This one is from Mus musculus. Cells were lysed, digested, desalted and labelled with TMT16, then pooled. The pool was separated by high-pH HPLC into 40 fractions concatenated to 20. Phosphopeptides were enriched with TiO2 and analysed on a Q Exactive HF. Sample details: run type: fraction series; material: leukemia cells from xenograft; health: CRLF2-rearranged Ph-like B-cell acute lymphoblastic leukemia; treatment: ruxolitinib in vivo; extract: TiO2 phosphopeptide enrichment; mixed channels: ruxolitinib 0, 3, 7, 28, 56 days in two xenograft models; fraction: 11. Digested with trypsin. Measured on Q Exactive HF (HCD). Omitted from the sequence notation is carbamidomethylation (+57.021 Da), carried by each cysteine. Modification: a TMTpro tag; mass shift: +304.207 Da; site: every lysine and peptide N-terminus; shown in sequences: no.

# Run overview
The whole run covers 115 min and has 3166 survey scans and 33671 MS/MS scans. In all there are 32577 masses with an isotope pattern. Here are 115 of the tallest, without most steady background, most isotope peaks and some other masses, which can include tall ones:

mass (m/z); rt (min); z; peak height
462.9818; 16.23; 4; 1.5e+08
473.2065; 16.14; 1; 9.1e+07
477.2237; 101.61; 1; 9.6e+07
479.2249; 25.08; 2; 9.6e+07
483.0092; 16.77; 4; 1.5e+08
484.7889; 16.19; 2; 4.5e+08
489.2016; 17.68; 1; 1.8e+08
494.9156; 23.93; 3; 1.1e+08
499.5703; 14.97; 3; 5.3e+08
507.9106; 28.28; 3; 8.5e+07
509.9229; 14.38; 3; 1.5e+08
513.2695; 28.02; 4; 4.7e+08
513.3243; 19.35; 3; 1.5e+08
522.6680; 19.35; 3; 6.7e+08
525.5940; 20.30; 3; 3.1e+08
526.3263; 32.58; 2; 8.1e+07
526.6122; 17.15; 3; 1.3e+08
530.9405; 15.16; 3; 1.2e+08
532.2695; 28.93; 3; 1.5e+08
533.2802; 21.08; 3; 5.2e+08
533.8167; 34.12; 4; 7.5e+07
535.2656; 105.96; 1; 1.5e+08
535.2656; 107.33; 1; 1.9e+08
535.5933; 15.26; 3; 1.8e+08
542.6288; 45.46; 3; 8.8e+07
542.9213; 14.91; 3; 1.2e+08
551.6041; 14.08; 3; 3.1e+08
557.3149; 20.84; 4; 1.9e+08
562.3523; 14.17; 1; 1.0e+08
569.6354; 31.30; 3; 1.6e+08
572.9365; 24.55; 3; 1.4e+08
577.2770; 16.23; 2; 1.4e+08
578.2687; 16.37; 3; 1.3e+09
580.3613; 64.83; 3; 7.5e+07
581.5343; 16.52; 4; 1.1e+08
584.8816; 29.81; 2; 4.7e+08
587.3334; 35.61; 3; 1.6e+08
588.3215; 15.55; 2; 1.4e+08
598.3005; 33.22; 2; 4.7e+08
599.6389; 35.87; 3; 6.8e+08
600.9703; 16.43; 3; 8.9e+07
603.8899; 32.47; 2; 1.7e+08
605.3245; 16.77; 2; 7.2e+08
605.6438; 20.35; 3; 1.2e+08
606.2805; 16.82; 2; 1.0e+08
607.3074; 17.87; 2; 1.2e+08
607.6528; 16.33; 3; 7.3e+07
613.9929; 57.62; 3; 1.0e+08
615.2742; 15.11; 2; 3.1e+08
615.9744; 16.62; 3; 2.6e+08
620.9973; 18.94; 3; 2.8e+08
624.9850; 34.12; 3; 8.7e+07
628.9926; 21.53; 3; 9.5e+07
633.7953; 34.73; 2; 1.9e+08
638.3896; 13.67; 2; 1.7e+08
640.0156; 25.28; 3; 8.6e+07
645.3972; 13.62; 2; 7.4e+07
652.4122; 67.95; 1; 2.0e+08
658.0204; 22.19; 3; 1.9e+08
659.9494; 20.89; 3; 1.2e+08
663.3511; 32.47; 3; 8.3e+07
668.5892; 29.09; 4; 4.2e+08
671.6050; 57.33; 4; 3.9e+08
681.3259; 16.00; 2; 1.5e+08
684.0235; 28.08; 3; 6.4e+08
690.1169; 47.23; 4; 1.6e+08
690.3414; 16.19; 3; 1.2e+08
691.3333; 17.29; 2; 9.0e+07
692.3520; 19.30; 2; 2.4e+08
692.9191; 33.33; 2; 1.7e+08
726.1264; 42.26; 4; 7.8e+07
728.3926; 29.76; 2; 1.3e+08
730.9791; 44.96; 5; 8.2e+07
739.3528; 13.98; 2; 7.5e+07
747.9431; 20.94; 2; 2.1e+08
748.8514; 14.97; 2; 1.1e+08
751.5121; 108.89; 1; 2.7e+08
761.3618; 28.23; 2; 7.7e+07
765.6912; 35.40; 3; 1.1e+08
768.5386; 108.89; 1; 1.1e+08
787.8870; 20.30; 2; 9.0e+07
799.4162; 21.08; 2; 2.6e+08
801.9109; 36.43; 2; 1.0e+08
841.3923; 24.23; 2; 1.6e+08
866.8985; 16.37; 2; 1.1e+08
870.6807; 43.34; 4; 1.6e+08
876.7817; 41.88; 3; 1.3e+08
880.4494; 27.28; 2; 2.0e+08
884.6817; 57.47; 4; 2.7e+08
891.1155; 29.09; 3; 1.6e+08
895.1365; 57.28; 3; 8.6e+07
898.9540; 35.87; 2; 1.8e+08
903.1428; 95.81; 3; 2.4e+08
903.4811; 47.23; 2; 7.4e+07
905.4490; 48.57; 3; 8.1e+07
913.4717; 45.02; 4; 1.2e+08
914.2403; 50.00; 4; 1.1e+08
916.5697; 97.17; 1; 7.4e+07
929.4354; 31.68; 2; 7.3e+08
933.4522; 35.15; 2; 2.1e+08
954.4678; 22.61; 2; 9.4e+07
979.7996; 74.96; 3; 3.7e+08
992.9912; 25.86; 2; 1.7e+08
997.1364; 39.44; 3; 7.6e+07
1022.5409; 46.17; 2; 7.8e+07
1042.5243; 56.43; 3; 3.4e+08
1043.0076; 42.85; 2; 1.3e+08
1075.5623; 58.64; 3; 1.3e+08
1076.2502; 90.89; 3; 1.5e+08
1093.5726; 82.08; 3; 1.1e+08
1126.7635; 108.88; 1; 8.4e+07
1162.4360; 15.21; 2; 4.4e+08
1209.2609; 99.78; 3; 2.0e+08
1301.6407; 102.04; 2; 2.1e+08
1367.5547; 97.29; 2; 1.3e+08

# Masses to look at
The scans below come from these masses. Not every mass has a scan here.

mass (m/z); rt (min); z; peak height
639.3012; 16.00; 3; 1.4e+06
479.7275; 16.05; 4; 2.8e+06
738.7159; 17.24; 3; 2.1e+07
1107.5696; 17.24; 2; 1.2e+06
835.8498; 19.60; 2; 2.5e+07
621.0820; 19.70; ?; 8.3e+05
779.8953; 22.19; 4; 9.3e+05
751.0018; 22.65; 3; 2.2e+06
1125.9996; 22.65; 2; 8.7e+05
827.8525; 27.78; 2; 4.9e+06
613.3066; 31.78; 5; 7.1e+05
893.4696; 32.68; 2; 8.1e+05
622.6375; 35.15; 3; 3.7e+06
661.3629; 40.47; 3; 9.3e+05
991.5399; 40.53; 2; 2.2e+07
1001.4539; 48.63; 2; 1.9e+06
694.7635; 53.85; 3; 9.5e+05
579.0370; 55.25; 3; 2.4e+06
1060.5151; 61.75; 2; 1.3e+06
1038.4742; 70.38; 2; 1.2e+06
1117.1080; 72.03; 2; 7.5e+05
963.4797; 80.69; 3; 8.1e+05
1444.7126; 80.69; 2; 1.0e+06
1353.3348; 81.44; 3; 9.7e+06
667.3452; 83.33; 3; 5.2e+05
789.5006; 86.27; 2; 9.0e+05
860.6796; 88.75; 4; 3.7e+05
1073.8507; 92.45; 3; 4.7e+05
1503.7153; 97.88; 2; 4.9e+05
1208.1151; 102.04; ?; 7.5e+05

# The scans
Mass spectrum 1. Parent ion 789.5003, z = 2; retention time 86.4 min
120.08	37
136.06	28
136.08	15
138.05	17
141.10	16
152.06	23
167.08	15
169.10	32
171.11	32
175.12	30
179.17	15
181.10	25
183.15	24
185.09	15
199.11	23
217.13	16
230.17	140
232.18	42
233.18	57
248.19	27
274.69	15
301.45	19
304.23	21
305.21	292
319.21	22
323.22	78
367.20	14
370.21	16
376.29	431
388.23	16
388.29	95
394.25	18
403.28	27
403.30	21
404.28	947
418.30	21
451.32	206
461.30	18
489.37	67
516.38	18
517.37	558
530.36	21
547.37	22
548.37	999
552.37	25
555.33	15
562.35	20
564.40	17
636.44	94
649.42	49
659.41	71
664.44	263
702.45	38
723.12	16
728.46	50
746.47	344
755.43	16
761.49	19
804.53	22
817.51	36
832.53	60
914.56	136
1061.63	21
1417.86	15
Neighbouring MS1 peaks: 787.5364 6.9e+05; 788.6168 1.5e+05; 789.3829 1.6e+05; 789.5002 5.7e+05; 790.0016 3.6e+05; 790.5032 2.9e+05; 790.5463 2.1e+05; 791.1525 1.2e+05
Labelled peaks:
ion	m/z
immonium F	120.08
internal PA-CO	141.10
internal PA	169.10
internal PT-CO	171.11
internal PT-H2O	181.10
internal PT	199.11
whole tag	305.21
internal PAPT	367.20
a1	376.29
b1	404.28
y1	451.32
a2	489.37
b2	517.37
y2-H2O	530.36
y2	548.37
a3	636.44
y3	649.42
b3	664.44
y4-H2O	728.46
y4	746.47
b4	761.49
a5	804.53
y5	817.51
b5	832.53
y6	914.56
y7	1061.63
What it could be:
1. VIFPAPTPK [high, 99%]

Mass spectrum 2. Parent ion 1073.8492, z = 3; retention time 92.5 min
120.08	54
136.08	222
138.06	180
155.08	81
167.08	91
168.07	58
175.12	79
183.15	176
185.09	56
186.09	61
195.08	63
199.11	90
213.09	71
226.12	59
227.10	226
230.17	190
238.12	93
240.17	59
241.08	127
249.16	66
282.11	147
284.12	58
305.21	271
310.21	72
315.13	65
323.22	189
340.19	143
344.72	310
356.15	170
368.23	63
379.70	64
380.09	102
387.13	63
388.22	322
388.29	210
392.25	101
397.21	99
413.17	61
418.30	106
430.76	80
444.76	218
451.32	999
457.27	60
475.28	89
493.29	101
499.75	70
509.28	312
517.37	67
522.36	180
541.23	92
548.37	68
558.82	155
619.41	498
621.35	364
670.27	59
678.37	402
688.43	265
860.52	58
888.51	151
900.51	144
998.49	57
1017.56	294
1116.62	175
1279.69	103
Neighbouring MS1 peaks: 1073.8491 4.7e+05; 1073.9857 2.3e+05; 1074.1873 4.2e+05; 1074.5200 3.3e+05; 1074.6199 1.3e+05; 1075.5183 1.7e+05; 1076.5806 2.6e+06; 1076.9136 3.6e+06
Labelled peaks:
ion	m/z
immonium Y	136.08
internal GP	155.08
internal PD-CO	185.09
internal QG	186.09
internal PE-CO	199.11
internal PD	213.09
internal PE	227.10
whole tag	305.21
y3++	310.21
internal EGQ	315.13
internal PIE	340.19
y4-H3PO4++	344.72
internal PEE	356.15
internal PDS[Phospho]	380.09
internal CPE	387.13
b1	392.25
internal GPIE	397.21
internal PEEG	413.17
y1	451.32
b2-H2O	475.28
b2	493.29
y6++	499.75
y2	522.36
internal PEEGQ	541.23
y3	619.41
b3	621.35
internal PEEGQE	670.27
b4	678.37
y4-H3PO4	688.43
a6	860.52
b6	888.51
y6-H3PO4	900.51
y6	998.49
b7	1017.56
b8	1116.62
b9	1279.69
What it could be:
1. STQGPIEVYLCPEEGQEPDS[Phospho]PAK [high, 99%]

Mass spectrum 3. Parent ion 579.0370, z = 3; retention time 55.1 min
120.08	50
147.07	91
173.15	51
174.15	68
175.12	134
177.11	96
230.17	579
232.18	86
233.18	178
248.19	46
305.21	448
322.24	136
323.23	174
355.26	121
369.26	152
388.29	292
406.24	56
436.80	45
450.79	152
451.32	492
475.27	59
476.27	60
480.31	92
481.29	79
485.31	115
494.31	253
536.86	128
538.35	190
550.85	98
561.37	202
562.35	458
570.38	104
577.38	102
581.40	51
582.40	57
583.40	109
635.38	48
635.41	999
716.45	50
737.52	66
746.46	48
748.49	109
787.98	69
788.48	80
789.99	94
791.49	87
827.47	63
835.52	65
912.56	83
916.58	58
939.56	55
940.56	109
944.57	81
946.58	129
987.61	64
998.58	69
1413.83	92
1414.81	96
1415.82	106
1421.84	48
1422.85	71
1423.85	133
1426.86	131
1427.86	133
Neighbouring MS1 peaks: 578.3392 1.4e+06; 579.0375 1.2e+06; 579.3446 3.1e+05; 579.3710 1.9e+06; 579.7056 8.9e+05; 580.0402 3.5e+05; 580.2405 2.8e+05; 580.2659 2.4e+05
Labelled peaks:
ion	m/z
whole tag	305.21
b1++	369.26
b2++	450.79
y1	451.32
b3-H2O++	485.31
b3++	494.31
y2	538.35
b4++	550.85
y3	635.41
b1	737.52
y4	748.49
y5	835.52
b3	987.61
y6	998.58
What it could be:
1. KYSLPSK [high, 99%]

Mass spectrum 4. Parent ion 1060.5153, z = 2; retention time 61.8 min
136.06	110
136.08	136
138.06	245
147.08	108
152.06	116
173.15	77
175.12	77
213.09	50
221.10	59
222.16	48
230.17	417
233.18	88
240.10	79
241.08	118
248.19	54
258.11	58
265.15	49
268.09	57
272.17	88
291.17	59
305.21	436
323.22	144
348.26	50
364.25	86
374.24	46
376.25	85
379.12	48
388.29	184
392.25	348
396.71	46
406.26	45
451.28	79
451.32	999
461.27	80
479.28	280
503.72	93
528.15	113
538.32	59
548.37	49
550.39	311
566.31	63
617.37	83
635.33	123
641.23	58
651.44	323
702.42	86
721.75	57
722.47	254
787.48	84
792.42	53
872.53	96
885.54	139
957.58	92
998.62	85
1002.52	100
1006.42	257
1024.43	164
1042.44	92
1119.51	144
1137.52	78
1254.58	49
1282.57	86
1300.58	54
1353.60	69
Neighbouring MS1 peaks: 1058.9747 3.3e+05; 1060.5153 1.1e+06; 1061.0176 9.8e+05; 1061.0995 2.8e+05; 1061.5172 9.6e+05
Labelled peaks:
ion	m/z
immonium Y	136.08
whole tag	305.21
a1	364.25
b1	392.25
a2	451.28
y1	451.32
b2-H2O	461.27
b2	479.28
a3	538.32
y2	550.39
b3	566.31
b4-H3PO4	635.33
y3	651.44
y4	722.47
y5	885.54
y6	998.62
b7-H3PO4	1024.43
b8-H3PO4	1137.52
b9-H3PO4	1300.58
What it could be:
1. SSSS[Phospho]CNDLYATVK [fairly high, 95%]

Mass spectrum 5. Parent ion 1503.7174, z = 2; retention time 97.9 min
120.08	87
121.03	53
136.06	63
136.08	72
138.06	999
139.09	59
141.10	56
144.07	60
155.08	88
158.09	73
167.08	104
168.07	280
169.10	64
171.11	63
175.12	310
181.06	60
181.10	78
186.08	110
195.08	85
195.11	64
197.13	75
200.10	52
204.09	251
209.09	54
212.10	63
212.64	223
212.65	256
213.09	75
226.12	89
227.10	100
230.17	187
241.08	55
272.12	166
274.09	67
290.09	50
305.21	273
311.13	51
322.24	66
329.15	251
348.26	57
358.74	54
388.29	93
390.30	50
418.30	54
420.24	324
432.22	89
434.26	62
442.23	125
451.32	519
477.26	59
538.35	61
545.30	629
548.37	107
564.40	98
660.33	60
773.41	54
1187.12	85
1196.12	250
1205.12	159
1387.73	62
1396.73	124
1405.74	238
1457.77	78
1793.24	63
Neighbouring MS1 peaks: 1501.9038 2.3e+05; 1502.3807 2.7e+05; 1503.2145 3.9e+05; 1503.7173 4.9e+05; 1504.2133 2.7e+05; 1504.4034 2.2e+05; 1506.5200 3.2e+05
Labelled peaks:
ion	m/z
y1-NH3	158.09
y1	175.12
whole tag	305.21
b1	420.24
y4	432.22
b2	477.26
y5	545.30
y6	660.33
y7	773.41
What it could be:
1. DGPPS[Phospho]ALGSRES[Phospho]LATLSELDLGAER selected as M+1 [very low, 30%]
2. DGPPS[Phospho]ALGS[Phospho]RESLATLSELDLGAER selected as M+1 [very low, 20%]
3. DGPPS[Phospho]ALGSRESLATLS[Phospho]ELDLGAER selected as M+1 [very low, 10%]
4. DGPPSALGS[Phospho]RES[Phospho]LATLSELDLGAER selected as M+1 [very low, 10%]
The site of the modification is ambiguous.

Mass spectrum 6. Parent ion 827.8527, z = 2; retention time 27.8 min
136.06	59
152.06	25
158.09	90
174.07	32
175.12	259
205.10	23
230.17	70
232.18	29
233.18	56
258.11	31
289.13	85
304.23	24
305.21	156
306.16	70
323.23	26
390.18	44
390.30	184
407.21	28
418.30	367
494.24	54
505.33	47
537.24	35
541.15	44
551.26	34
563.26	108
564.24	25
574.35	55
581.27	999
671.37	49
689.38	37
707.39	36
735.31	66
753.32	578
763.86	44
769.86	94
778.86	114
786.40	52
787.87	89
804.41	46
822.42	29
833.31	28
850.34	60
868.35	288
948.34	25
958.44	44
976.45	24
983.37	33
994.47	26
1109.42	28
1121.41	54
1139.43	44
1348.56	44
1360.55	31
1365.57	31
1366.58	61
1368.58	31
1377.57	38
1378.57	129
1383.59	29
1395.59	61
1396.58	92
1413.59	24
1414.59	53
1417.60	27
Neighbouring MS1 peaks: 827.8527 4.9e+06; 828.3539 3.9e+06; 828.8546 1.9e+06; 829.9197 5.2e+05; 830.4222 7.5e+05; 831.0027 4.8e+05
Labelled peaks:
ion	m/z
y1-NH3	158.09
y1	175.12
y2-NH3	289.13
whole tag	305.21
y2	306.16
y3-NH3	390.18
a1	390.30
y3	407.21
b1	418.30
y4	494.24
b2	505.33
y5-H2O	563.26
y5-NH3	564.24
b3-H3PO4	574.35
y5	581.27
b4-H3PO4	689.38
y7-H2O	735.31
y7	753.32
prec-H3PO4++	778.86
b5-H3PO4	804.41
y8-H2O	850.34
y8	868.35
b7-H3PO4	976.45
y9	983.37
y11-H3PO4	1139.43
What it could be:
1. LSS[Phospho]DDGDSSTMR [high, 99%]

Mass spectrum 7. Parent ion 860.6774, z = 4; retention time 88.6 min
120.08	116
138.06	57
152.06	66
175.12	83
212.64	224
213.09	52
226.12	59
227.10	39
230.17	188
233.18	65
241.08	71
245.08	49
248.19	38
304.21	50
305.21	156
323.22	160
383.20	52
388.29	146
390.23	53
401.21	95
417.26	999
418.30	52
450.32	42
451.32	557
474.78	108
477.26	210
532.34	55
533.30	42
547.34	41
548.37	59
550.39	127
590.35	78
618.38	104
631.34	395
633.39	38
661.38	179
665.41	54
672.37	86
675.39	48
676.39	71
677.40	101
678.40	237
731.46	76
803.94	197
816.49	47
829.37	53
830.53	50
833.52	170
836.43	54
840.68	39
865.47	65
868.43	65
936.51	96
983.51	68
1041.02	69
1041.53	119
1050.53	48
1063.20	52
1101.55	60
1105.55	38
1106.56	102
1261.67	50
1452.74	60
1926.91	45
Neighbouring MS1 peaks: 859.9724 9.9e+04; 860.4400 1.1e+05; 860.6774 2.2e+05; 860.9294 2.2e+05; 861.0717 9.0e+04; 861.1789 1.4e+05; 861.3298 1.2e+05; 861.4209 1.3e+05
Labelled peaks:
ion	m/z
immonium F	120.08
internal DP	213.09
internal GAP	226.12
internal PE	227.10
y2++	304.21
whole tag	305.21
internal PER	383.20
y4++	417.26
y1	451.32
y5++	474.78
b2	477.26
b3	590.35
y8++	631.34
a4	633.39
b4	661.38
b11++	672.37
b14-H3PO4++	803.94
y4-NH3	816.49
y4	833.52
b6	865.47
y12++	868.43
b7	936.51
b17-H3PO4++	983.51
b18-H3PO4++	1041.02
b18-H3PO4++ isotope	1041.53
y8	1261.67
What it could be:
1. GDLAFGAPGPRPPS[Phospho]PFDDPTDDPERK [high, 99%]

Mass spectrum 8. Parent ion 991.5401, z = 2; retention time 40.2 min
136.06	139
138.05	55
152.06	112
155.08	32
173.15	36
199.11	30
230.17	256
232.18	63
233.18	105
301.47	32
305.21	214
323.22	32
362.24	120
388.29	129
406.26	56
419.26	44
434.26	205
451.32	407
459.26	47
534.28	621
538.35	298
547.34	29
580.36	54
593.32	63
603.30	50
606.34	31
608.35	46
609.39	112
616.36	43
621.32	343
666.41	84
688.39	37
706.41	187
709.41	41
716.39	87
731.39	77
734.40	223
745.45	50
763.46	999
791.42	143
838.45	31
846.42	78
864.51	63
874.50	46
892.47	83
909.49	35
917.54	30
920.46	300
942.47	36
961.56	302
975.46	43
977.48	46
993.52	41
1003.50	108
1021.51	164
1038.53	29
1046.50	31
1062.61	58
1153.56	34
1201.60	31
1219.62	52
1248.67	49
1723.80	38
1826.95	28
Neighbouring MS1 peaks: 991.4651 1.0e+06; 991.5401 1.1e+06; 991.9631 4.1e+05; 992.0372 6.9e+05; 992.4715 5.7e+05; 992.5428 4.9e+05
Labelled peaks:
ion	m/z
internal PG	155.08
internal TP	199.11
whole tag	305.21
b1	362.24
b2	419.26
y1	451.32
b3	534.28
y2	538.35
a4	593.32
b4-H2O	603.30
y3	609.39
b4	621.32
y4	666.41
a5	706.41
b5-H2O	716.39
b5	734.40
y5-H2O	745.45
y5	763.46
b6	791.42
y6	864.51
a7	892.47
b7	920.46
y7	961.56
a8	993.52
b8-H2O	1003.50
b8	1021.51
y8	1062.61
b10-H2O	1201.60
b10	1219.62
y10	1248.67
What it could be:
1. GGDSIGETPTPGASK [high, 99%]

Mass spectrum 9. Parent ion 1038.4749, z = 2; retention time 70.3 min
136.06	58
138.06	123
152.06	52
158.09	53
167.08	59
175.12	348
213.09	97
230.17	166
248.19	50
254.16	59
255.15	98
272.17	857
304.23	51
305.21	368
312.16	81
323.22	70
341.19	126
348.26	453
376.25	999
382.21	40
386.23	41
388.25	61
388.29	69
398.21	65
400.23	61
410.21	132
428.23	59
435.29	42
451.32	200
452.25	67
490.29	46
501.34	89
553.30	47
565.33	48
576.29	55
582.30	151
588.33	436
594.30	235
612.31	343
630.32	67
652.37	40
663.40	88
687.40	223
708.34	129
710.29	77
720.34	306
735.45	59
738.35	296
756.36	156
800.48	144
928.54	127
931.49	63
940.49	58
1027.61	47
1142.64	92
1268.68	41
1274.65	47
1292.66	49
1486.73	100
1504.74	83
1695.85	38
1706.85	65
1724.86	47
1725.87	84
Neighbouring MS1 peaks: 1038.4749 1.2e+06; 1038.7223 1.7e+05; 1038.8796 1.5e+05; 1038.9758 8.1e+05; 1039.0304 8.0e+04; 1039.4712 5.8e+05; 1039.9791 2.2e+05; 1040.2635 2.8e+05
Labelled peaks:
ion	m/z
y1-NH3	158.09
y1	175.12
internal PD	213.09
y2-H2O	254.16
y2-NH3	255.15
y2	272.17
whole tag	305.21
internal PDV	312.16
y3-H3PO4	341.19
a1	348.26
b1	376.25
y4-H3PO4	428.23
internal PDVLQ	553.30
b3	588.33
y6-H3PO4	612.31
internal PDVLQV	652.37
b4	687.40
y6	710.29
b5	800.48
b6	928.54
b7	1027.61
b8	1142.64
b10-H3PO4	1268.68
What it could be:
1. APDVLQVDGS[Phospho]PSSS[Phospho]PR [high, 98%]

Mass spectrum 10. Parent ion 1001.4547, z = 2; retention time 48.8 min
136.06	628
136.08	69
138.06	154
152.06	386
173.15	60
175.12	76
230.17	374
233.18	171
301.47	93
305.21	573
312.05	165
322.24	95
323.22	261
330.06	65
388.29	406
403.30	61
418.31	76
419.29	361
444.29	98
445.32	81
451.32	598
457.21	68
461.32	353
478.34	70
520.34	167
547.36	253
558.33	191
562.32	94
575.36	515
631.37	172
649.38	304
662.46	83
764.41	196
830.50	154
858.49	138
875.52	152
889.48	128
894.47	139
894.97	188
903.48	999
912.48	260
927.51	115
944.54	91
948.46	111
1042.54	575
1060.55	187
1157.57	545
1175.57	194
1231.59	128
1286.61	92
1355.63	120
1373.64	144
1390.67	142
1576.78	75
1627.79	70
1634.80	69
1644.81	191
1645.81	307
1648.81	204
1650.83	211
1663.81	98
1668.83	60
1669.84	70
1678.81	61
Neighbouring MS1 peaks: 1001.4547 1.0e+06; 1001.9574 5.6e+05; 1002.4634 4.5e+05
Labelled peaks:
ion	m/z
whole tag	305.21
y1	451.32
b1	461.32
y2-H3PO4	520.34
a2	547.36
b2-NH3	558.33
b2	575.36
y3-H3PO4	649.38
y4-H3PO4	764.41
a4	830.50
b4	858.49
b5-H3PO4	927.51
b6-H3PO4	1042.54
b7-H3PO4	1157.57
b8-H3PO4	1286.61
What it could be:
1. RNPWS[Phospho]DDES[Phospho]K [high, 99%]

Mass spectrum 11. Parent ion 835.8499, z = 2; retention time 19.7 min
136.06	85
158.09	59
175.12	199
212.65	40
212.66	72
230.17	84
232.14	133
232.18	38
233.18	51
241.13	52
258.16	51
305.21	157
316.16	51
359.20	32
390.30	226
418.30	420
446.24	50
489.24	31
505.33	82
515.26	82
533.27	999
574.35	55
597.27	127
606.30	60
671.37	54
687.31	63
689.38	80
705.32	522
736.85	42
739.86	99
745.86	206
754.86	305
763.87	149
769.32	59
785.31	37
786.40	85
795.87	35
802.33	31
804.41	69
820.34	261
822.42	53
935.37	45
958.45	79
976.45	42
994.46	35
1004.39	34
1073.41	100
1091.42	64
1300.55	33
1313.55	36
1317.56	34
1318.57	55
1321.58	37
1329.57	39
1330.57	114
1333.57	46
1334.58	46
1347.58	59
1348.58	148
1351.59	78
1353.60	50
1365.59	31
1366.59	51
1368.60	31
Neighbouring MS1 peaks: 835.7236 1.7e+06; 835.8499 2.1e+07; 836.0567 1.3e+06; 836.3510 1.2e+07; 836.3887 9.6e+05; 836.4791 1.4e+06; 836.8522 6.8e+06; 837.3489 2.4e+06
Relative to scan 6, the neutral mass is about 15.99 Da heavier. Recurring here: that scan's b1, b2 and y1. Moved by the same mass: scan 6's y5 to 597.27, y7 to 769.32.
Labelled peaks:
ion	m/z
y1-NH3	158.09
y1	175.12
y2-CH4SO	258.16
whole tag	305.21
y3-CH4SO	359.20
a1	390.30
b1	418.30
y4-CH4SO	446.24
b2	505.33
y5-CH4SO	533.27
b3-H3PO4	574.35
y5	597.27
b4-H3PO4	689.38
y7-CH4SO	705.32
y7	769.32
b5-H3PO4	804.41
y8-CH4SO	820.34
y9-CH4SO	935.37
b7-H3PO4	976.45
What it could be:
1. LSS[Phospho]DDGDSSTM[Oxidation]R [high, 99%]

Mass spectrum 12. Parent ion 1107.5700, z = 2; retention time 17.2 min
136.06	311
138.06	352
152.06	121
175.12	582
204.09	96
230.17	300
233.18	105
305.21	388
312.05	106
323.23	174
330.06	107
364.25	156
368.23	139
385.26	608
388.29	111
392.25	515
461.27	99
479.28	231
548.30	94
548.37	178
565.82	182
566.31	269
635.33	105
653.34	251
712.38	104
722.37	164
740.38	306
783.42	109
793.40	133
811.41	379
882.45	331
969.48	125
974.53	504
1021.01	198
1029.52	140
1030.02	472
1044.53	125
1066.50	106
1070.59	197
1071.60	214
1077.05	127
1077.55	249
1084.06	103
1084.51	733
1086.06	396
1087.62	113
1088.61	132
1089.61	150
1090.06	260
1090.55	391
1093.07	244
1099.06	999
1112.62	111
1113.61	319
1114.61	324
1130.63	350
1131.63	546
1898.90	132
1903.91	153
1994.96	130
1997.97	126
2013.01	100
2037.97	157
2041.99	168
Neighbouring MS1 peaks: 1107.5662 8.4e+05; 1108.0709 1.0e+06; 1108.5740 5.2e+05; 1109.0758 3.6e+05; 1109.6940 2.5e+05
Labelled peaks:
ion	m/z
y1	175.12
whole tag	305.21
a1	364.25
y3-NH3	368.23
y3	385.26
b1	392.25
b2-H2O	461.27
b2	479.28
b3-H2O	548.30
b3	566.31
b4-H2O	635.33
b4	653.34
a5	712.38
b5-H2O	722.37
b5	740.38
a6	783.42
b6-H2O	793.40
b6	811.41
prec-NH3++	1099.06
What it could be:
1. SSSSSATSDTAASTQRPLR [fairly high, 90%]

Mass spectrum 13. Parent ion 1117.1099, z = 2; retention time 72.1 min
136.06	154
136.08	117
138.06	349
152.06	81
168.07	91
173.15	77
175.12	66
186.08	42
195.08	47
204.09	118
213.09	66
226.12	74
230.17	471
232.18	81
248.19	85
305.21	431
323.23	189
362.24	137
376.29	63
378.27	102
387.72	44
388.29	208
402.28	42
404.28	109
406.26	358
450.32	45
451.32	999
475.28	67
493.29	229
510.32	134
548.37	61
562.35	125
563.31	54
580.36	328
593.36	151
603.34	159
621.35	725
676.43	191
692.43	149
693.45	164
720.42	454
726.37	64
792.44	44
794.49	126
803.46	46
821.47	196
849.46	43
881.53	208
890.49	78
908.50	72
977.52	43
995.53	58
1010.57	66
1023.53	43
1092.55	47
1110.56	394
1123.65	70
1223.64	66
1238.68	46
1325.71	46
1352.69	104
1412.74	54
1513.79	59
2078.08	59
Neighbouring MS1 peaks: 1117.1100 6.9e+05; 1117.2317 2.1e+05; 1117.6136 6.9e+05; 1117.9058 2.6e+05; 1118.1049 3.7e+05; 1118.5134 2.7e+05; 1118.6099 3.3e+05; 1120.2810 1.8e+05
Labelled peaks:
ion	m/z
whole tag	305.21
a1	378.27
b1	406.26
y1	451.32
b2-H2O	475.28
b2	493.29
y2-H2O	562.35
y2	580.36
a3	593.36
b3-H2O	603.34
b3	621.35
a4	692.43
y3	693.45
b4	720.42
y4	794.49
b5-H2O	803.46
b5	821.47
y5	881.53
b6-H2O	890.49
b6	908.50
b7-H2O	977.52
b7	995.53
y6	1010.57
b8-H2O	1092.55
b8	1110.56
y7	1123.65
b9	1223.64
y8	1238.68
y9	1325.71
b10	1352.69
y10	1412.74
y11	1513.79
What it could be:
1. TSQVTSSDLESTLEK [high, 99%]

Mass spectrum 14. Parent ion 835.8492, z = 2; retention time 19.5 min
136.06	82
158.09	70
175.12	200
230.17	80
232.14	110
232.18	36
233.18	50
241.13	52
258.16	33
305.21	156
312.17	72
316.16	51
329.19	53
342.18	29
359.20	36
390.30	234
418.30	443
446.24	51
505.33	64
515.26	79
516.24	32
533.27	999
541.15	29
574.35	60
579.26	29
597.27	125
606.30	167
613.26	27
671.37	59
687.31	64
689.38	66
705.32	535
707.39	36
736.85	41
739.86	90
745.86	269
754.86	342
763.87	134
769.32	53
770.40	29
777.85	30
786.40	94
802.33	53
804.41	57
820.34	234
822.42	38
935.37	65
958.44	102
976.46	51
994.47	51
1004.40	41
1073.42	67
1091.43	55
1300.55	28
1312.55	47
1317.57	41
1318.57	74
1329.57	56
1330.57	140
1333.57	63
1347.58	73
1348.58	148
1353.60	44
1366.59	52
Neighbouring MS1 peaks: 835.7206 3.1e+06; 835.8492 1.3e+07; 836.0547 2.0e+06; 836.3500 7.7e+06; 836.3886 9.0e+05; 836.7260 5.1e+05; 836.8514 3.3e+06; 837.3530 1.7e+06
The same precursor as scan 11 and at about the same time. Shared peaks include scan 11's b1, b2, y1, y5 and y7.
Labelled peaks:
ion	m/z
y1-NH3	158.09
y1	175.12
y2-CH4SO	258.16
whole tag	305.21
y3-CH4SO	359.20
a1	390.30
b1	418.30
y4-CH4SO	446.24
b2	505.33
y5-CH4SO	533.27
b3-H3PO4	574.35
y5-H2O	579.26
y5	597.27
b4-H3PO4	689.38
y7-CH4SO	705.32
y7	769.32
b5-H3PO4	804.41
y8-CH4SO	820.34
y9-CH4SO	935.37
b7-H3PO4	976.46
What it could be:
1. LSS[Phospho]DDGDSSTM[Oxidation]R [high, 98%]

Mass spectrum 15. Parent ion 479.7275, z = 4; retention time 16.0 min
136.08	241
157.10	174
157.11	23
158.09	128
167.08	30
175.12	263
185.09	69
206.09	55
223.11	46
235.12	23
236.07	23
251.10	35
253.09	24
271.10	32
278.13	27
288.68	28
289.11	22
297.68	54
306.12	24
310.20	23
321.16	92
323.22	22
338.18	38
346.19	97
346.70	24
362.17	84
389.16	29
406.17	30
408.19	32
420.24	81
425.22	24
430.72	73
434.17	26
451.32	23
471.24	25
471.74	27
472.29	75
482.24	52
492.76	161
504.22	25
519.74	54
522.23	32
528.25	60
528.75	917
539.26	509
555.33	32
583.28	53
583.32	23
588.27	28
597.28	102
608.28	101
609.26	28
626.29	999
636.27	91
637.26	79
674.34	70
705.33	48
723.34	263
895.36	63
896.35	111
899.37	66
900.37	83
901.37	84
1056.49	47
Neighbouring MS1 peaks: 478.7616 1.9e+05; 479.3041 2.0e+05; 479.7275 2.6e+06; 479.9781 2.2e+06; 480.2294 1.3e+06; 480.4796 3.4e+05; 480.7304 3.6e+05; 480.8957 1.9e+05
Labelled peaks:
ion	m/z
immonium Y	136.08
internal PS-CO	157.10
y1-H2O	157.11
y1-NH3	158.09
internal PS-H2O	167.08
y1	175.12
internal PS	185.09
internal YS-CO	223.11
internal HP	235.12
internal YS	251.10
internal DH	253.09
b2++	288.68
internal SGGS	289.11
y2-NH3	321.16
y2	338.18
b3++	346.19
y7++	362.17
y3-NH3	408.19
b1	420.24
y3	425.22
b5++	471.24
b5++ isotope	471.74
y4	482.24
b6-H2O++	519.74
y5-NH3	522.23
b6++	528.75
y5	539.26
b7-H2O++	588.27
b7++	597.28
y6-H2O	608.28
y6-NH3	609.26
y6	626.29
b3-NH3	674.34
y7-H2O	705.33
y7	723.34
b6	1056.49
What it could be:
1. DRDYSDHPSGGSYR [high, 99%]

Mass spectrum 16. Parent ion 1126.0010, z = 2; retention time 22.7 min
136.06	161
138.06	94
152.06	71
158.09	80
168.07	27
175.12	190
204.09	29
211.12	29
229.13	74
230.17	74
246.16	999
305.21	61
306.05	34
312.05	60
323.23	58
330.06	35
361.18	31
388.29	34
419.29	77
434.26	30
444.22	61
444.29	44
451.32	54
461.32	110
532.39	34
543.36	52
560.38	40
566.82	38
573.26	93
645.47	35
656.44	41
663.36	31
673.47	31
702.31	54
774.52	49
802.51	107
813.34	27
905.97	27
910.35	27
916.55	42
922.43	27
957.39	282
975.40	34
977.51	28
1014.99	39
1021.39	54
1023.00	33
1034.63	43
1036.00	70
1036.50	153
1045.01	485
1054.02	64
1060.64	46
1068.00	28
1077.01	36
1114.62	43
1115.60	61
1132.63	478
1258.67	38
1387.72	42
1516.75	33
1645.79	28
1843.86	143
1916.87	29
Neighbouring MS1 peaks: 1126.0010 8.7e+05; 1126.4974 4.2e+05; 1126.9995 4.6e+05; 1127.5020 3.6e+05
Labelled peaks:
ion	m/z
y1-NH3	158.09
y1	175.12
y2-NH3	229.13
y2	246.16
whole tag	305.21
y3	361.18
y4-CH4SO	444.22
b1	461.32
a2	532.39
b2-NH3	543.36
b2	560.38
y5-CH4SO	573.26
a3	645.47
b3-NH3	656.44
b3	673.47
y6-CH4SO	702.31
a4	774.52
b4	802.51
b5	916.55
y9-H3PO4	1021.39
prec-H3PO4++	1077.01
b7-H2O	1114.62
b7-NH3	1115.60
b7	1132.63
b9-H3PO4	1258.67
b10-H3PO4	1387.72
b11-H3PO4	1516.75
b12-H3PO4	1645.79
What it could be:
1. RVIENTDGS[Phospho]EEEM[Oxidation]DAR [high, 99%]

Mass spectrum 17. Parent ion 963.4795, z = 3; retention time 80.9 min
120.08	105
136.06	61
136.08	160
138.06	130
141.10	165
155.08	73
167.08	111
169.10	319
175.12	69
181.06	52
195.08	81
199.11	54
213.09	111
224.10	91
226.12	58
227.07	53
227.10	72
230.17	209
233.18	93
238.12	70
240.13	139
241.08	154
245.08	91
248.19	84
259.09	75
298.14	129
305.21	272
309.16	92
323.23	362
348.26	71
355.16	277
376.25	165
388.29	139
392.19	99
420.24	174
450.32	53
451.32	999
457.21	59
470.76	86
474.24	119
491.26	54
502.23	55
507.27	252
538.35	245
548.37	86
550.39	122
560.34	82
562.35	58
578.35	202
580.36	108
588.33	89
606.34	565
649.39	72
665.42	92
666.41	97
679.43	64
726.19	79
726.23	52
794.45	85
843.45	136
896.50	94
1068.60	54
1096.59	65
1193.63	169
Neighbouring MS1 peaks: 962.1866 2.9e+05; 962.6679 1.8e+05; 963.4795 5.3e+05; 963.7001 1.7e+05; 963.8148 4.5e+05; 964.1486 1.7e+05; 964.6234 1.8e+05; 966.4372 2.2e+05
Labelled peaks:
ion	m/z
immonium F	120.08
internal PAA	240.13
internal PAE	298.14
whole tag	305.21
internal PAAD	355.16
b1	420.24
y1	451.32
internal PAADF	502.23
b2	507.27
y2	538.35
a3	578.35
b3-H2O	588.33
b3	606.34
y3-NH3	649.39
y3	666.41
b6-H3PO4	843.45
y5	896.50
y7	1096.59
y8	1193.63
What it could be:
1. DSVPAS[Phospho]PGVPAADFPAETEQSK [fairly high, 90%]

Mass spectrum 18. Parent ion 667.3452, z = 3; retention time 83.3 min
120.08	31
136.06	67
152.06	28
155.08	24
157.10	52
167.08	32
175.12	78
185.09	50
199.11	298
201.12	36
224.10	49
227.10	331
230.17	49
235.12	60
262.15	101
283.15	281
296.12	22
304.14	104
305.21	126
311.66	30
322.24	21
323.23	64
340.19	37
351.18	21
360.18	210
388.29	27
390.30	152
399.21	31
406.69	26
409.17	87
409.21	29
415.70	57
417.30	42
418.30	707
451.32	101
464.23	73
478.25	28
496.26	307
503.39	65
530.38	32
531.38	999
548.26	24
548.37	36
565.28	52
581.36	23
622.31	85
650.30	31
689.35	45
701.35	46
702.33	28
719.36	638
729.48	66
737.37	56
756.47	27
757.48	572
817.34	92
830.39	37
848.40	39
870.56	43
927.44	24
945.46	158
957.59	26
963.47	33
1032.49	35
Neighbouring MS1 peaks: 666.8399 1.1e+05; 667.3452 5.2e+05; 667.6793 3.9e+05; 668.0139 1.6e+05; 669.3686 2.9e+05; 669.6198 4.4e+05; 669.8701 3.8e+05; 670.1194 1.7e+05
Labelled peaks:
ion	m/z
internal PG	155.08
internal SP-CO	157.10
internal SP-H2O	167.08
y1	175.12
internal SP	185.09
internal PE-CO	199.11
internal LS	201.12
internal PE	227.10
internal PH	235.12
y2	262.15
y5-H3PO4++	283.15
whole tag	305.21
y6-H3PO4++	311.66
internal LPE	340.19
y7-H3PO4++	360.18
a1	390.30
y3	399.21
y7++	409.17
b1	418.30
y4-H2O	478.25
y4	496.26
a2	503.39
b2	531.38
y5-H3PO4	565.28
y6-H3PO4	622.31
y7-H3PO4	719.36
a4	729.48
b4	757.48
y7	817.34
y8-H3PO4	848.40
b5	870.56
y9-H3PO4	945.46
b6	957.59
y10-H3PO4	1032.49
What it could be:
1. LLPELSPEPGS[Phospho]PHSR [high, 99%]

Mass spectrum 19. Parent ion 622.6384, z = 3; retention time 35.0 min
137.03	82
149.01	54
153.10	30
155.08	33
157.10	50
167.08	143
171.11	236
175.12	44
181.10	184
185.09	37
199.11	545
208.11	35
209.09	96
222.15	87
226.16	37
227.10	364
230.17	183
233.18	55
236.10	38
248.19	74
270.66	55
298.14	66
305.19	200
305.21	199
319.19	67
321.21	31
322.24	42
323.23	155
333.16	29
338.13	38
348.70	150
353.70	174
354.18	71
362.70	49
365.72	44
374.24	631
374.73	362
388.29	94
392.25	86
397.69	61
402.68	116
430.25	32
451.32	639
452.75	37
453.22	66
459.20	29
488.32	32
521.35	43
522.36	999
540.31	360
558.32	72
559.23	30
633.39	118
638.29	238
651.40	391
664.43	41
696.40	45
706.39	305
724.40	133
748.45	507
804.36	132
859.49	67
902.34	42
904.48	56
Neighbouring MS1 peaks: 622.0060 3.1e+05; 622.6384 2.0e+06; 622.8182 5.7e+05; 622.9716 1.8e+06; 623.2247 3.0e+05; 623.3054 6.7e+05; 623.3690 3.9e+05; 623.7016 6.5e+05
Labelled peaks:
ion	m/z
y1++	226.16
internal PEA	298.14
whole tag	305.21
y4-H2O++	365.72
y4++	374.73
b1	392.25
y1	451.32
y2	522.36
b3-H3PO4	558.32
y3-H2O	633.39
b3-H2O	638.29
y3	651.40
y4	748.45
b5-H2O	902.34
What it could be:
1. SPS[Phospho]PS[Phospho]PTPEAK [low, 40%]
2. S[Phospho]PSPS[Phospho]PTPEAK [very low, 30%]
3. S[Phospho]PS[Phospho]PSPTPEAK [very low, 20%]
The site of the modification is ambiguous.

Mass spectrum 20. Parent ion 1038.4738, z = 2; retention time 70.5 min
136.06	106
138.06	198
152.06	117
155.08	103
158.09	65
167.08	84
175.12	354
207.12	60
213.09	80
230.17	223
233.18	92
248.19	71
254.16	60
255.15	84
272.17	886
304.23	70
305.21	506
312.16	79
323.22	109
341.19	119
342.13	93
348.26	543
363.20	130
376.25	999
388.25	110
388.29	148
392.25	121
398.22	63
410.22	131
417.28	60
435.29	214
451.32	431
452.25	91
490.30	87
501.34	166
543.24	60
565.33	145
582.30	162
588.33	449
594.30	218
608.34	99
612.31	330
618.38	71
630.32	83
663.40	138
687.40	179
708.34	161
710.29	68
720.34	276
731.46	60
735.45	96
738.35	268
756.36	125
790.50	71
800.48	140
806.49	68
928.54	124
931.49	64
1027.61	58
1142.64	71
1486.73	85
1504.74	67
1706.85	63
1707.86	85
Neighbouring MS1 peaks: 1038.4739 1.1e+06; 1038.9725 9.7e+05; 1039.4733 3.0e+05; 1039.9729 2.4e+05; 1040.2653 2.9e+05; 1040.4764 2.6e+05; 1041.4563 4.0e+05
The same precursor as scan 9 and at about the same time. The peaks in common include scan 9's b4, b5, b6, b7, b8, y1, y2 and y6.
Labelled peaks:
ion	m/z
y1-NH3	158.09
y1	175.12
internal PD	213.09
y2-H2O	254.16
y2-NH3	255.15
y2	272.17
whole tag	305.21
internal PDV	312.16
y3-H3PO4	341.19
a1	348.26
b1	376.25
b3	588.33
y6-H3PO4	612.31
b4	687.40
y6	710.29
b5	800.48
b6	928.54
b7	1027.61
b8	1142.64
What it could be:
1. APDVLQVDGS[Phospho]PSSS[Phospho]PR [fairly high, 95%]

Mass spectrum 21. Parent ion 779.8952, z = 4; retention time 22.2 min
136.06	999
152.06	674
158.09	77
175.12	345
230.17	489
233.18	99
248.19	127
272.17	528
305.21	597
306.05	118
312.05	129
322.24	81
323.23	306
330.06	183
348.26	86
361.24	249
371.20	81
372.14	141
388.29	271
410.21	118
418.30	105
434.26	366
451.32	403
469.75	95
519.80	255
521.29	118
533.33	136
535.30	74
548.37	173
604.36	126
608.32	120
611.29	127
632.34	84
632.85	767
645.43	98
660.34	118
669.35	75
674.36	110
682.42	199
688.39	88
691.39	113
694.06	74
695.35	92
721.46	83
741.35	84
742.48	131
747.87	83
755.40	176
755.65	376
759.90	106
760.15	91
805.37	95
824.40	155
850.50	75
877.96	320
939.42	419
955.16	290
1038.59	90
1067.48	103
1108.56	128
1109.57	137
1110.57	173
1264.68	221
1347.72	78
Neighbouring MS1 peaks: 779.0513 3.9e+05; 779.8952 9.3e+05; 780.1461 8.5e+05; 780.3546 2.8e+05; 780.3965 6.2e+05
Labelled peaks:
ion	m/z
whole tag	305.21
y3++	361.24
b1	434.26
y1	451.32
y6++	519.80
b2	521.29
b3	608.32
y8++	632.85
y9-H3PO4++	674.36
b4	695.35
y3	721.46
prec-H3PO4++++	755.40
prec-H3PO4++++ isotope	755.65
b5	824.40
y4	850.50
b11-H3PO4++	877.96
b6	939.42
y6	1038.59
b7	1067.48
y8	1264.68
y9-H3PO4	1347.72
What it could be:
1. ESSSEDQTAKT[Phospho]PESTENRK [high, 99%]

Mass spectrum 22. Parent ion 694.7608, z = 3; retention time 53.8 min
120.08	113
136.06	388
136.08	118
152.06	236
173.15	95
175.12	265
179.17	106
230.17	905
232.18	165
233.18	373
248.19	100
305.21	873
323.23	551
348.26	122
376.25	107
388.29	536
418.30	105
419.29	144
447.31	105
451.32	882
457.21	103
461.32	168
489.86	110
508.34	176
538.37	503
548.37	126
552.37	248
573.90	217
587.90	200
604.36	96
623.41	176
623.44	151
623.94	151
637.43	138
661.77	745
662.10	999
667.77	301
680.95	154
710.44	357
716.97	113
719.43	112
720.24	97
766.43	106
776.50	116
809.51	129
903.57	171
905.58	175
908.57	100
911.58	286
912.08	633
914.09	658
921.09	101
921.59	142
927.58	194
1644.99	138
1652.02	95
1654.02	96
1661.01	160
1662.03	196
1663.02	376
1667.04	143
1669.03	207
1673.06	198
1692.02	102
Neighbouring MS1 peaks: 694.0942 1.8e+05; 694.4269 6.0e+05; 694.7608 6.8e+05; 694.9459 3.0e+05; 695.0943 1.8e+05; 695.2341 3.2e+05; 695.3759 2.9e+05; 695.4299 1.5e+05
Labelled peaks:
ion	m/z
whole tag	305.21
b2++	447.31
y1	451.32
b1	461.32
b4-H3PO4++	538.37
y2	552.37
b5-H3PO4++	587.90
y3	623.41
b6-H3PO4++	637.43
prec-H3PO4+++	661.77
prec-H3PO4+++ isotope	662.10
b7-H3PO4++	680.95
y4	710.44
y5	809.51
y6	908.57
What it could be:
1. RKIS[Phospho]VVSATK selected as M+1 [high, 99%]

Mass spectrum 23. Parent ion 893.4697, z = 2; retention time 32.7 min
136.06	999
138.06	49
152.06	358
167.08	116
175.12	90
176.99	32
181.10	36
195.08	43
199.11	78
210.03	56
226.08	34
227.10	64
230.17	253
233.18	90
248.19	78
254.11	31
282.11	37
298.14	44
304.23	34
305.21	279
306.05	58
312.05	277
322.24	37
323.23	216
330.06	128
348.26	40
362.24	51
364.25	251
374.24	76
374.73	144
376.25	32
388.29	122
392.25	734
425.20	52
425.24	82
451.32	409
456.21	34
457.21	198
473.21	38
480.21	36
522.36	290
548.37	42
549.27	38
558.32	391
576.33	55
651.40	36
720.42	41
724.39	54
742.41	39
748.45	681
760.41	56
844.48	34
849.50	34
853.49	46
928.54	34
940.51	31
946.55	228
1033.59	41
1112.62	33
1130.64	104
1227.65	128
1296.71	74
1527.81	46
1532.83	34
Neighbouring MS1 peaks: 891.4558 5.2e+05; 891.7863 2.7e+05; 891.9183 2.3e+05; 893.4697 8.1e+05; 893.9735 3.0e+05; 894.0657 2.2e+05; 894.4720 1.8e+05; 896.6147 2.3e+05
Labelled peaks:
ion	m/z
internal PT-H2O	181.10
internal PT	199.11
internal PE	227.10
internal PEA	298.14
whole tag	305.21
a1	364.25
b1	392.25
internal PTPE	425.20
y1	451.32
y2	522.36
b3-H3PO4	558.32
y3	651.40
b5-H3PO4	742.41
y4	748.45
prec-H3PO4++	844.48
y5	849.50
y6-H2O	928.54
b7-H3PO4	940.51
y6	946.55
y7	1033.59
y8-H2O	1112.62
y8	1130.64
y10-H3PO4	1296.71
What it could be:
1. SPS[Phospho]PSPTPEAK [high, 98%]

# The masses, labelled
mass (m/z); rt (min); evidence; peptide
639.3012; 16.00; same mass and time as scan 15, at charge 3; DRDYSDHPSGGSYR
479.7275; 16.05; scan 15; DRDYSDHPSGGSYR
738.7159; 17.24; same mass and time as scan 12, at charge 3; SSSSSATSDTAASTQRPLR
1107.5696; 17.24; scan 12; SSSSSATSDTAASTQRPLR
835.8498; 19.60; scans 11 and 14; LSS[Phospho]DDGDSSTM[Oxidation]R
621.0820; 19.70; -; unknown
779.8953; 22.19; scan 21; ESSSEDQTAKT[Phospho]PESTENRK
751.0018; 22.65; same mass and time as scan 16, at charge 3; RVIENTDGS[Phospho]EEEM[Oxidation]DAR
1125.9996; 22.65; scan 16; RVIENTDGS[Phospho]EEEM[Oxidation]DAR
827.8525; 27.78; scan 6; LSS[Phospho]DDGDSSTMR
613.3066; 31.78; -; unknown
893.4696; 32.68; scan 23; SPS[Phospho]PSPTPEAK
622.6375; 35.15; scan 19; SPS[Phospho]PS[Phospho]PTPEAK (site uncertain)
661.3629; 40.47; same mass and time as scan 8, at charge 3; GGDSIGETPTPGASK
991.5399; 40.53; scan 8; GGDSIGETPTPGASK
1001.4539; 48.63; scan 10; RNPWS[Phospho]DDES[Phospho]K
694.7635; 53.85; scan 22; RKIS[Phospho]VVSATK selected as M+1
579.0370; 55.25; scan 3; KYSLPSK
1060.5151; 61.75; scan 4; SSSS[Phospho]CNDLYATVK
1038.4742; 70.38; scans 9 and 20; APDVLQVDGS[Phospho]PSSS[Phospho]PR
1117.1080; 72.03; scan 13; TSQVTSSDLESTLEK
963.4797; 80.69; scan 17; DSVPAS[Phospho]PGVPAADFPAETEQSK
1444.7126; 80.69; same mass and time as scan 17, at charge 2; DSVPAS[Phospho]PGVPAADFPAETEQSK
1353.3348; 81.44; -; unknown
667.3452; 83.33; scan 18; LLPELSPEPGS[Phospho]PHSR
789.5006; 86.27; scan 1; VIFPAPTPK
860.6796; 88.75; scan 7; GDLAFGAPGPRPPS[Phospho]PFDDPTDDPERK
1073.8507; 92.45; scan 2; STQGPIEVYLCPEEGQEPDS[Phospho]PAK
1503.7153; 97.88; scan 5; DGPPS[Phospho]ALGSRES[Phospho]LATLSELDLGAER selected as M+1 (only a guess)
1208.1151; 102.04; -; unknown